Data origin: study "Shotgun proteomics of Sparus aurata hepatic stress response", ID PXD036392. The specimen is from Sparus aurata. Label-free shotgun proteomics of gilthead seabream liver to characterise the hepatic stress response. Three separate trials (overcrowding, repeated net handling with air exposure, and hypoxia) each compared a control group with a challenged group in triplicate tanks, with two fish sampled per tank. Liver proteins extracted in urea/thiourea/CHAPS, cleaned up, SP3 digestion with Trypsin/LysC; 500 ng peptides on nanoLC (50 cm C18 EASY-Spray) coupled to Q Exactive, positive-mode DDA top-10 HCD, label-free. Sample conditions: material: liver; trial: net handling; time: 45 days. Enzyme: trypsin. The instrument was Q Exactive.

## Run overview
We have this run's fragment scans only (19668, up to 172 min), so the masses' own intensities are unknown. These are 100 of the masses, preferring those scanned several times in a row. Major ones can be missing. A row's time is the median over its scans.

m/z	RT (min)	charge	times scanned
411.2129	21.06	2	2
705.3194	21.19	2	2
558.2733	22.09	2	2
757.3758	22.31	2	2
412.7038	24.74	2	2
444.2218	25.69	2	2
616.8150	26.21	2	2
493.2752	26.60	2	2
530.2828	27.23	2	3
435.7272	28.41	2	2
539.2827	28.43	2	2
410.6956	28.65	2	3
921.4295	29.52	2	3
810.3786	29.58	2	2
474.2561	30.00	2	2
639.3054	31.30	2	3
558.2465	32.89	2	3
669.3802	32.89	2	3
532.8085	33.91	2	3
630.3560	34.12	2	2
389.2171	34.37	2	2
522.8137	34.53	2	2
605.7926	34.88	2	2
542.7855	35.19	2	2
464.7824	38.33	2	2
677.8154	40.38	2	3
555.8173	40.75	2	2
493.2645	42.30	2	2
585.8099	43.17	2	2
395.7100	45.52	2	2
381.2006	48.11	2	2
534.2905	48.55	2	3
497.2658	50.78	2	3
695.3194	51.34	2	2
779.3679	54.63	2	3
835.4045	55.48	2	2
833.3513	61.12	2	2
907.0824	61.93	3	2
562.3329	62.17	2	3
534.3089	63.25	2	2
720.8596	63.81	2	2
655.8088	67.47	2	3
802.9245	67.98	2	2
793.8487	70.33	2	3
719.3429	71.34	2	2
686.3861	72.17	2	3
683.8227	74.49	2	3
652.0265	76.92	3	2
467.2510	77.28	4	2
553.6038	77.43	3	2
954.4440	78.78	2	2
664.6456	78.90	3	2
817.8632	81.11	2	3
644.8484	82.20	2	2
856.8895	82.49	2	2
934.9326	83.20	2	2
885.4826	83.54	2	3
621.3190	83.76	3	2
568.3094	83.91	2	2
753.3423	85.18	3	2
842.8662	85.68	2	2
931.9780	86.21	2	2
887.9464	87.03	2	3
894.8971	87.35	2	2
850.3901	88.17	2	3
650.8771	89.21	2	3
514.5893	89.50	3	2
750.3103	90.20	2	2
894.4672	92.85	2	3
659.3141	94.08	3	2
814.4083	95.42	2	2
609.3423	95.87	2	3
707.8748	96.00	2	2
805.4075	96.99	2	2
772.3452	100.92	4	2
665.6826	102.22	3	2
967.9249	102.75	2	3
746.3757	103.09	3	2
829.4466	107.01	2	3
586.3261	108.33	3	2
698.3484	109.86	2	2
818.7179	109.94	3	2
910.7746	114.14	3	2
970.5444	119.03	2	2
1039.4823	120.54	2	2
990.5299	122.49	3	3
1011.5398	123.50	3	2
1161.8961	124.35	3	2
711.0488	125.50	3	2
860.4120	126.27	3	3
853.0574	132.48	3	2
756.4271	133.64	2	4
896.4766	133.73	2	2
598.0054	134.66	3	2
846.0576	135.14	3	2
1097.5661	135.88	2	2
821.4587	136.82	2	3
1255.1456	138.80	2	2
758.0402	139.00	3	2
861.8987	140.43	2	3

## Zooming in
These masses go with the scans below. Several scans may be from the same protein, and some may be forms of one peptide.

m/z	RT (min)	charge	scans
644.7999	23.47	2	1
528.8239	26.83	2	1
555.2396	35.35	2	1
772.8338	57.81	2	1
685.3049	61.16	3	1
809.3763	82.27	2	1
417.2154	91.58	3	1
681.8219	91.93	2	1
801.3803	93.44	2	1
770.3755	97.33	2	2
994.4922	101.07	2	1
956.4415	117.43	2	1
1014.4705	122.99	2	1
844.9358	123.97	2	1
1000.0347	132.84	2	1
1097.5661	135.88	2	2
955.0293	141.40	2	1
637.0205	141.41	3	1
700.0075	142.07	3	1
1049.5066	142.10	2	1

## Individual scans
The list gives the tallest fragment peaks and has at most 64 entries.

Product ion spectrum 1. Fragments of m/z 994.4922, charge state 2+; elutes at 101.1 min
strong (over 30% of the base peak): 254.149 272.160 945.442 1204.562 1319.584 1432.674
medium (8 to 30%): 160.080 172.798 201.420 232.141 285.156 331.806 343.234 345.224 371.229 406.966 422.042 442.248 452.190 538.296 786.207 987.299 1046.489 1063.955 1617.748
Fragment matches: [(232.141, "y2"), (254.149, "b3-H2O"), (272.160, "b3"), (285.156, "int. VGQ"), (343.234, "a4"), (345.224, "y3"), (371.229, "b4"), (538.296, "b6-H2O"), (945.442, "y8"), (1046.489, "y9"), (1204.562, "y11"), (1319.584, "y12"), (1432.674, "y13"), (1617.748, "y15")]
Shortlist:
1) ASLVGQLN(+0.98)GTTPIC(+57.02)DDIGR [0.99]
Source protein: Mitochondrial-processing peptidase subunit beta (UQCRC1, A0A671VLZ9)

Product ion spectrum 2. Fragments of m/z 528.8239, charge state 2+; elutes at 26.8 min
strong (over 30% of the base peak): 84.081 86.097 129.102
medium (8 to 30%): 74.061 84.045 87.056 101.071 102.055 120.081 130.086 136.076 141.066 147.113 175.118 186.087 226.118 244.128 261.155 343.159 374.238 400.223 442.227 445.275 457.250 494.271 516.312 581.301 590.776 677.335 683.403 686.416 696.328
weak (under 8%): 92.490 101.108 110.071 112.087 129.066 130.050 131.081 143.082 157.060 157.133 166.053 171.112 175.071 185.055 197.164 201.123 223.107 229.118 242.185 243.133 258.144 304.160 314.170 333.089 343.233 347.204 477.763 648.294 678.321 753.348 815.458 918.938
Fragment matches: [(84.045, "E-H2O immonium"), (84.081, "K-NH3 immonium"), (86.097, "L/I immonium"), (87.056, "N immonium"), (101.108, "a1"), (102.055, "E immonium"), (129.102, "y1-H2O"), (130.086, "y1-NH3"), (147.113, "y1"), (242.185, "b2"), (244.128, "y2-NH3"), (261.155, "y2"), (314.170, "int. LEA"), (343.233, "a3"), (374.238, "y3"), (445.275, "y4"), (516.312, "y5"), (683.403, "b7"), (686.416, "y7"), (815.458, "y8")]
Shortlist:
1) KLEAVAAINK [0.99]
Source protein: IQ motif containing GTPase activating protein 2 (IQGAP2, A0A671TM12)

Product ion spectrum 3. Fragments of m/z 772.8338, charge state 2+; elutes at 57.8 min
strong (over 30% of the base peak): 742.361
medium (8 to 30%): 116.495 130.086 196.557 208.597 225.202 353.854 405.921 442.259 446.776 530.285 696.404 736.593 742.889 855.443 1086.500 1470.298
Fragment matches: [(530.285, "y4"), (742.361, "y6"), (855.443, "y7")]
Shortlist:
1) DNTEDDIPDFHAR [0.90]
Source protein: Fibrinogen alpha chain (fga, A0A671UFZ0)

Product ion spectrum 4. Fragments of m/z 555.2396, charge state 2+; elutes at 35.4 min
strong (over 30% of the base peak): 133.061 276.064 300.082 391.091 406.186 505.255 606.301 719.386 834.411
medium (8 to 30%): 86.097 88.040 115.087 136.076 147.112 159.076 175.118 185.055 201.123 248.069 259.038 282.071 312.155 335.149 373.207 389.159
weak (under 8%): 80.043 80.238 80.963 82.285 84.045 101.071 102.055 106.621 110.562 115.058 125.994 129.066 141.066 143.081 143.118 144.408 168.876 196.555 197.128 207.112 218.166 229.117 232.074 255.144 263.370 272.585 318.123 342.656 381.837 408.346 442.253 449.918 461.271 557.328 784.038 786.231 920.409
Fragment matches: [(86.097, "L/I immonium"), (88.040, "a1"), (175.118, "y1"), (201.123, "int. TV"), (229.117, "int. DI"), (232.074, "int. AC(+57.02)"), (248.069, "a2"), (276.064, "b2"), (318.123, "y2-NH3"), (335.149, "y2"), (389.159, "y3-NH3"), (391.091, "b3"), (406.186, "y3"), (505.255, "y4"), (606.301, "y5"), (719.386, "y6"), (834.411, "y7")]
Shortlist:
1) DC(+57.02)DITVAC(+57.02)R [0.99]
Source protein: Aldehyde dehydrogenase (aldh3a2b, A0A671W9Z7)

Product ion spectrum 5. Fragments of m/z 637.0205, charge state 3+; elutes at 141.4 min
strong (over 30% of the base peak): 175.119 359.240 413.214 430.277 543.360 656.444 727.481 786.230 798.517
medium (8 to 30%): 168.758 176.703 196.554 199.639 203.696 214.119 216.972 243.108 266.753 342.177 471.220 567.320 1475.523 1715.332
Fragment matches: [(175.119, "y1"), (214.119, "b2"), (243.108, "int. NQ"), (342.177, "b3"), (359.240, "y3"), (413.214, "b4"), (430.277, "y4"), (471.220, "int. LNQD"), (543.360, "y5"), (656.444, "y6"), (727.481, "y7"), (798.517, "y8")]
Shortlist:
1) VNQAVLNQDEAALLAALR [0.99]
Source protein: IQ motif containing GTPase activating protein 2 (IQGAP2, A0A671TM12)

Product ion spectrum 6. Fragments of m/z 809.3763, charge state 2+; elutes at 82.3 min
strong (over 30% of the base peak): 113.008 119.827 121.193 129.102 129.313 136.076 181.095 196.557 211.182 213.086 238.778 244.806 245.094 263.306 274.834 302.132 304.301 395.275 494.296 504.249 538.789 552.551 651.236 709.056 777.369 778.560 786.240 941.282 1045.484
Fragment matches: [(129.102, "y1-H2O"), (136.076, "Y immonium"), (245.094, "b2"), (494.296, "y4"), (651.236, "b5")]
Shortlist:
1) M(+15.99)PDYQTSAVDAYLK [0.60]
Source protein: Tripeptidyl-peptidase 1 (TPP1, A0A671XNG4), if the peptide is right

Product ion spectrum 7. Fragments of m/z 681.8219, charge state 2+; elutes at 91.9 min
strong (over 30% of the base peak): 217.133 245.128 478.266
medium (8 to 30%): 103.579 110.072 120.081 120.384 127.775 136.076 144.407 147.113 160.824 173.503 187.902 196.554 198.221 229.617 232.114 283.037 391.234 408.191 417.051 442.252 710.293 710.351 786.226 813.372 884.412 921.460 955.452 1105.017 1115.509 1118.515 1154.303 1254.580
Fragment matches: [(120.081, "F immonium"), (136.076, "Y immonium"), (147.113, "y1"), (217.133, "a2"), (245.128, "b2"), (391.234, "y3"), (408.191, "b3"), (478.266, "y4"), (813.372, "y7"), (884.412, "y8"), (955.452, "y9"), (1118.515, "y10")]
Shortlist:
1) PFYAAGYDSPFK [0.99]
Source protein: Heme binding protein 2 (HEBP2, A0A671XDL5)

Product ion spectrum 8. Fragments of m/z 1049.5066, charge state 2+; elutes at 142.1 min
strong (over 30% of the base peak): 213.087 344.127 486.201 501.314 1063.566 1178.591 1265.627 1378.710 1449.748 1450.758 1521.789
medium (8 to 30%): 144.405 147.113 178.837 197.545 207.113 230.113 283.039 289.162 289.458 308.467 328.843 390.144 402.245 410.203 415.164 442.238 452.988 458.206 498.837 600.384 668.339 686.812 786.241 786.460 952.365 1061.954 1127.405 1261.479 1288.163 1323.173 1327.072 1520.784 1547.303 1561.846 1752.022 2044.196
Fragment matches: [(207.113, "a2"), (213.087, "int. PD"), (289.162, "y2"), (344.127, "int. PDM"), (402.245, "y3"), (415.164, "int. PDMA"), (486.201, "int. PDMAA"), (501.314, "y4"), (600.384, "y5"), (786.460, "y6"), (1063.566, "y8"), (1178.591, "y9"), (1265.627, "y10"), (1378.710, "y11"), (1449.748, "y12"), (1450.758, "y12 M+1"), (1520.784, "y13"), (1521.789, "y13 M+1")]
Shortlist:
1) AYPDMAALSDNYWVVINR [0.99]
Source protein: Tripeptidyl-peptidase 1 (TPP1, A0A671XNG4)

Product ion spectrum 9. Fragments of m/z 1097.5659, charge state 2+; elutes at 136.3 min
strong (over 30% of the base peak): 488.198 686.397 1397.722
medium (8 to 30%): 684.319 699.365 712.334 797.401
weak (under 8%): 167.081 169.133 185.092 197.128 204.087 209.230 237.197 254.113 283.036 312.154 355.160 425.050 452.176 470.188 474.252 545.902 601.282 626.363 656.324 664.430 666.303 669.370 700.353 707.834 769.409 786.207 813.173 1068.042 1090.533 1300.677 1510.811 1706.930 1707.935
Fragment matches: [(167.081, "b2-H2O"), (169.133, "int. PV-CO"), (185.092, "b2"), (197.128, "int. PV"), (254.113, "b3-H2O"), (312.154, "int. DPV"), (355.160, "b4-H2O"), (470.188, "b5-H2O"), (488.198, "b5"), (656.324, "a7"), (666.303, "b7-H2O"), (669.370, "y6-NH3"), (684.319, "b7"), (686.397, "y6"), (699.365, "y13(2+)"), (769.409, "a8"), (797.401, "b8"), (1090.533, "y10"), (1300.677, "y12"), (1397.722, "y13"), (1510.811, "y14"), (1706.930, "y16"), (1707.935, "y16 M+1")]
Shortlist:
1) PSSTDPVIPPITMGDPPIGFR [0.90]
Source protein: Pyruvate carboxylase (PC, A0A671YZ76)

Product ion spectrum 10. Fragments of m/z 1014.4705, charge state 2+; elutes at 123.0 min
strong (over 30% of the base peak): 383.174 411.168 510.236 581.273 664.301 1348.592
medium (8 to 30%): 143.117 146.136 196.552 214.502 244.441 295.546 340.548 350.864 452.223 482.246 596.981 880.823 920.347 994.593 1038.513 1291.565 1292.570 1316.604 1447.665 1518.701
Fragment matches: [(383.174, "a4"), (411.168, "b4"), (452.223, "y3"), (510.236, "b5"), (581.273, "b6"), (664.301, "y5"), (1291.565, "y10"), (1292.570, "y10 M+1"), (1348.592, "y11"), (1447.665, "y12"), (1518.701, "y13")]
Shortlist:
1) C(+39.99)PAVVAVGPC(+57.02)EQLPDYNR [0.35]
Source protein: Mitochondrial-processing peptidase subunit beta (UQCRC1, A0A671VLZ9), if the peptide is right

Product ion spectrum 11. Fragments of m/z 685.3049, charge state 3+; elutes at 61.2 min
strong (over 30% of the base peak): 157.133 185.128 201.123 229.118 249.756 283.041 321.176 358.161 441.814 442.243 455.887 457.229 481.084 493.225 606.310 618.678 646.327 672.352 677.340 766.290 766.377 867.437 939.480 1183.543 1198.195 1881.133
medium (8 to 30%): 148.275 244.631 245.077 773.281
Fragment matches: [(201.123, "a2"), (229.118, "b2"), (321.176, "y3"), (358.161, "b3"), (457.229, "b4"), (493.225, "y5"), (606.310, "y6"), (677.340, "y7")]
Shortlist:
1) VEEVYEGGPEC(+57.02)QALGDSSK [0.90]
Source protein: Fibrinogen alpha chain (fga, A0A671UFZ0)

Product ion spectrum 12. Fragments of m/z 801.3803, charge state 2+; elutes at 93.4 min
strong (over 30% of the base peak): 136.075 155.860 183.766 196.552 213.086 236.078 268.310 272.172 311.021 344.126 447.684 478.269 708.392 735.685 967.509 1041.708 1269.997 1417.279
Fragment matches: [(136.075, "Y immonium"), (344.126, "b3"), (708.392, "y6"), (967.509, "y9")]
Shortlist:
1) MPDYQTSAVDAYLK [0.60]
Source protein: Tripeptidyl-peptidase 1 (TPP1, A0A671XNG4), if the peptide is right

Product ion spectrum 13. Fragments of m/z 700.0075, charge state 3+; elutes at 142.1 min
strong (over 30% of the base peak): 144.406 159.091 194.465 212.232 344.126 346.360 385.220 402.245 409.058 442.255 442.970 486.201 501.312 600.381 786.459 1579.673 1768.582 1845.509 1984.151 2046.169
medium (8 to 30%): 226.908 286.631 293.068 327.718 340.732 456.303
Same neutral mass as scan 8, at another charge and at about the same time. Recurring here: scan 8's y3, y4, y5 and y6.
Fragment matches: [(159.091, "W immonium"), (344.126, "int. PDM"), (385.220, "y3-NH3"), (402.245, "y3"), (486.201, "int. PDMAA"), (501.312, "y4"), (600.381, "y5"), (786.459, "y6"), (1579.673, "b14-H2O")]
Shortlist:
1) AYPDMAALSDNYWVVINR [0.60]
Source protein: Tripeptidyl-peptidase 1 (TPP1, A0A671XNG4), if the peptide is right

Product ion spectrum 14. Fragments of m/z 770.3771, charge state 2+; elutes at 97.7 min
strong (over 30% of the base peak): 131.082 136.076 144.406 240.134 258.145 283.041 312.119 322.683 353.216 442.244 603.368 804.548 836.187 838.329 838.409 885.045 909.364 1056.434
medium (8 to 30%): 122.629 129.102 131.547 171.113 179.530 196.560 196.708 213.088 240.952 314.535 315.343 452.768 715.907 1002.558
Fragment matches: [(129.102, "y1-H2O"), (171.113, "b2"), (240.134, "b3-H2O"), (258.145, "b3"), (353.216, "b4-H2O"), (838.329, "y9"), (909.364, "y10"), (1056.434, "y11")]
Shortlist:
1) GISLLFASGDSGAGC(+57.02)K [0.90]
Source protein: Tripeptidyl-peptidase 1 (TPP1, A0A671XNG4)

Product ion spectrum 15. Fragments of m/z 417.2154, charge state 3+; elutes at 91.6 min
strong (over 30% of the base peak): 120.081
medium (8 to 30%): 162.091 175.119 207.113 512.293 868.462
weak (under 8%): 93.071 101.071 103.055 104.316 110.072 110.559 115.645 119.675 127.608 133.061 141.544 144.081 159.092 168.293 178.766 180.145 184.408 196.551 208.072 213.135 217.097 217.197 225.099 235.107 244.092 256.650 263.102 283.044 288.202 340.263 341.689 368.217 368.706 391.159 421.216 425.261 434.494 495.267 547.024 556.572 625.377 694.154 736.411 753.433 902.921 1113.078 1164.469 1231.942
Fragment matches: [(101.071, "Q immonium"), (110.072, "H immonium"), (120.081, "F immonium"), (175.119, "y1"), (207.113, "a2"), (213.135, "y3(2+)"), (217.097, "b2-H2O"), (225.099, "int. SH"), (235.107, "b2"), (244.092, "int. DQ"), (256.650, "y4(2+)"), (263.102, "int. FD"), (288.202, "y2"), (368.217, "y6-H2O(2+)"), (368.706, "y6-NH3(2+)"), (391.159, "int. FDQ"), (425.261, "y3"), (495.267, "y4-NH3"), (512.293, "y4"), (625.377, "y5"), (736.411, "y6-NH3"), (753.433, "y6"), (868.462, "y7")]
Shortlist:
1) FSFDQLSHLR [0.99]
Source protein: Aldehyde dehydrogenase (aldh3a2b, A0A671W9Z7)

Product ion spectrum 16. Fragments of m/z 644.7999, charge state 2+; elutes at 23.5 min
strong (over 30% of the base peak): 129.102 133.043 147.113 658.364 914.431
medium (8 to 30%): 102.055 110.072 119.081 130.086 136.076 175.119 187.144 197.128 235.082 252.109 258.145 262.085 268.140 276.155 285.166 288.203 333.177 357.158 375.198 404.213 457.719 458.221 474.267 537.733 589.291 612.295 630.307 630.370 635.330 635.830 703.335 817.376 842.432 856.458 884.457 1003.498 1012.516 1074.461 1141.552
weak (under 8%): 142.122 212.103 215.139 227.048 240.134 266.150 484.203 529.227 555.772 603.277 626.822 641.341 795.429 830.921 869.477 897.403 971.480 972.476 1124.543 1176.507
Fragment matches: [(102.055, "E immonium"), (133.043, "C(cam) immonium"), (175.119, "y1"), (187.144, "a2"), (197.128, "b2-H2O"), (215.139, "b2"), (357.158, "b3-H2O"), (375.198, "y3"), (457.719, "y8(2+)"), (474.267, "y4"), (537.733, "y9(2+)"), (589.291, "y5"), (703.335, "y6"), (817.376, "y7"), (897.403, "y8-NH3"), (914.431, "y8"), (1074.461, "y9")]
Shortlist:
1) ITC(+57.02)PNNDVAER [0.99]
Source protein: Carboxylic ester hydrolase (LOC115580822, A0A671U843)

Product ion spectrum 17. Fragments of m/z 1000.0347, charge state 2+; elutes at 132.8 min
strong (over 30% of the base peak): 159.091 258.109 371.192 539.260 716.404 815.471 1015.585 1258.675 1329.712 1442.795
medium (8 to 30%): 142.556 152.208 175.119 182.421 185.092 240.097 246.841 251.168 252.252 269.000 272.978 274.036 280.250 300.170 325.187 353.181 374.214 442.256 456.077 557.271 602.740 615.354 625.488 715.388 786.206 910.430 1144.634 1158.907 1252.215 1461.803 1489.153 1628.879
Fragment matches: [(159.091, "W immonium"), (175.119, "y1"), (240.097, "b2-H2O"), (258.109, "b2"), (300.170, "int. LW"), (353.181, "b3-H2O"), (371.192, "b3"), (374.214, "y3"), (539.260, "b4-H2O"), (557.271, "b4"), (615.354, "y5"), (716.404, "y6"), (815.471, "y7"), (1015.585, "y9"), (1144.634, "y10"), (1258.675, "y11"), (1329.712, "y12"), (1442.795, "y13"), (1628.879, "y14")]
Shortlist:
1) EQLWLANESLVTQLQAR [0.99]
Source protein: IQ motif containing GTPase activating protein 2 (IQGAP2, A0A671TM12)

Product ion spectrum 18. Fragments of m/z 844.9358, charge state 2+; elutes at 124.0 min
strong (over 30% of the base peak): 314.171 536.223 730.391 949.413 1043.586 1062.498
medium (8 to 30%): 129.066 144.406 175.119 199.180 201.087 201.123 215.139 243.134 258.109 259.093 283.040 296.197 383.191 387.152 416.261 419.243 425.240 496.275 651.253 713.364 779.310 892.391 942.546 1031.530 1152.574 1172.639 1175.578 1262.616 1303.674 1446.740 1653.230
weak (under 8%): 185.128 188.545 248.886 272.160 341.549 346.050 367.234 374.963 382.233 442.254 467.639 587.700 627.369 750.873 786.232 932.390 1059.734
Fragment matches: [(175.119, "y1"), (185.128, "int. AL"), (201.087, "int. EA"), (201.123, "int. LS"), (215.139, "a2"), (243.134, "b2"), (272.160, "int. ALS"), (314.171, "b3"), (496.275, "b5-H2O"), (536.223, "y4"), (627.369, "b6"), (651.253, "y5"), (779.310, "y6"), (892.391, "y7"), (932.390, "y8-NH3"), (949.413, "y8"), (1062.498, "y9"), (1175.578, "y10"), (1262.616, "y11"), (1446.740, "y13")]
Shortlist:
1) LEALSLLGLQDSNC(+57.02)R [0.99]
Source protein: IQ motif containing GTPase activating protein 2 (IQGAP2, A0A671TM12)
Probably mixed in: GAEEMETVIPVDIMR/2 at m/z 845.41, with b2 129.066, b3 258.109, b4 387.152, y3 419.243, y6 730.391, y8 942.546, y9 1043.586, y10 1172.639, y11 1303.674

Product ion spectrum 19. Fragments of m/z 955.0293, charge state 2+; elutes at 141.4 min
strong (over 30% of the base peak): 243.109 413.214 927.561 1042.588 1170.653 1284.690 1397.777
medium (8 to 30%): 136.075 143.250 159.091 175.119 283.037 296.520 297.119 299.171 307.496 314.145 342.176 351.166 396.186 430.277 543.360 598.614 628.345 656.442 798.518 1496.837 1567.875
The same neutral mass as scan 5, in a different charge state and at about the same time. The peaks in common include that scan's b3, b4, y1, y4, y5, y6 and y8.
Fragment matches: [(175.119, "y1"), (243.109, "int. NQ"), (299.171, "int. QAV"), (314.145, "int. NQA"), (342.176, "b3"), (396.186, "b4-NH3"), (413.214, "b4"), (430.277, "y4"), (543.360, "y5"), (656.442, "y6"), (798.518, "y8"), (927.561, "y9"), (1042.588, "y10"), (1170.653, "y11"), (1284.690, "y12"), (1397.777, "y13"), (1496.837, "y14"), (1567.875, "y15")]
Shortlist:
1) VNQAVLNQDEAALLAALR [0.99]
Source protein: IQ motif containing GTPase activating protein 2 (IQGAP2, A0A671TM12)

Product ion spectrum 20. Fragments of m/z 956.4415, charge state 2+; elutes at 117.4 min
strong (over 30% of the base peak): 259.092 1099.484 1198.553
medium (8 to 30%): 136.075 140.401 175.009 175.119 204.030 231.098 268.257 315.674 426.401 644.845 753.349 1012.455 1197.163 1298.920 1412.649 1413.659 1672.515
Fragment matches: [(136.075, "Y immonium"), (175.119, "y1"), (231.098, "a2"), (259.092, "b2"), (753.349, "y6"), (1012.455, "y8"), (1099.484, "y9"), (1198.553, "y10"), (1412.649, "y12"), (1413.659, "y12 M+1")]
Shortlist:
1) EEIQDVVSC(+57.02)VTAEYNR [0.90]
Source protein: IQ motif containing GTPase activating protein 2 (IQGAP2, A0A671TM12)

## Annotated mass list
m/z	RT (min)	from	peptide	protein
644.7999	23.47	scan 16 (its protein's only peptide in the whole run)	ITC(+57.02)PNNDVAER	Carboxylic ester hydrolase (A0A671U843) (rests on one peptide)
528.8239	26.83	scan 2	KLEAVAAINK	IQGAP2
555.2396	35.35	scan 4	DC(+57.02)DITVAC(+57.02)R	aldh3a2b
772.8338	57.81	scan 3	DNTEDDIPDFHAR	fga
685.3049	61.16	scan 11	VEEVYEGGPEC(+57.02)QALGDSSK	fga
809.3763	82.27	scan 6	M(+15.99)PDYQTSAVDAYLK (uncertain)	TPP1, if the peptide is right
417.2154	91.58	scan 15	FSFDQLSHLR	aldh3a2b
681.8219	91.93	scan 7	PFYAAGYDSPFK	HEBP2
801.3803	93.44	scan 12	MPDYQTSAVDAYLK (uncertain)	TPP1, if the peptide is right
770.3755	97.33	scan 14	GISLLFASGDSGAGC(+57.02)K	TPP1
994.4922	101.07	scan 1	ASLVGQLN(+0.98)GTTPIC(+57.02)DDIGR	UQCRC1
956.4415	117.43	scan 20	EEIQDVVSC(+57.02)VTAEYNR	IQGAP2
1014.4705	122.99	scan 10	C(+39.99)PAVVAVGPC(+57.02)EQLPDYNR (only a guess)	UQCRC1, if the peptide is right
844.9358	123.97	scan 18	LEALSLLGLQDSNC(+57.02)R	IQGAP2
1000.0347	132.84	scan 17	EQLWLANESLVTQLQAR	IQGAP2
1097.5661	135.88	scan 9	PSSTDPVIPPITMGDPPIGFR	Pyruvate carboxylase (A0A671YZ76)
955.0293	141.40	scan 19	VNQAVLNQDEAALLAALR	IQGAP2
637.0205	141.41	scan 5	VNQAVLNQDEAALLAALR	IQGAP2
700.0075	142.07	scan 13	AYPDMAALSDNYWVVINR (uncertain)	TPP1, if the peptide is right
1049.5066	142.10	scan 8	AYPDMAALSDNYWVVINR	TPP1

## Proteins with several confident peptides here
- Scans 2, 5, 17, 18, 19 and 20: 5 peptides of IQ motif containing GTPase activating protein 2 (IQGAP2, A0A671TM12). These scans cover residues 320-352, 397-406 and 726-758 of its 1662 residues.
- Scans 3 and 11: 2 peptides of Fibrinogen alpha chain (fga, A0A671UFZ0). These scans cover residues 396-414 and 459-471 of its 723 residues.
- Scans 4 and 15: 2 peptides of Aldehyde dehydrogenase (aldh3a2b, A0A671W9Z7). These scans cover residues 222-230 and 417-426 of its 507 residues.
- Scans 8 and 14: 2 peptides of Tripeptidyl-peptidase 1 (TPP1, A0A671XNG4). These scans cover residues 359-374 and 458-475 of its 573 residues. Scans 6, 12 and 13 may belong here too.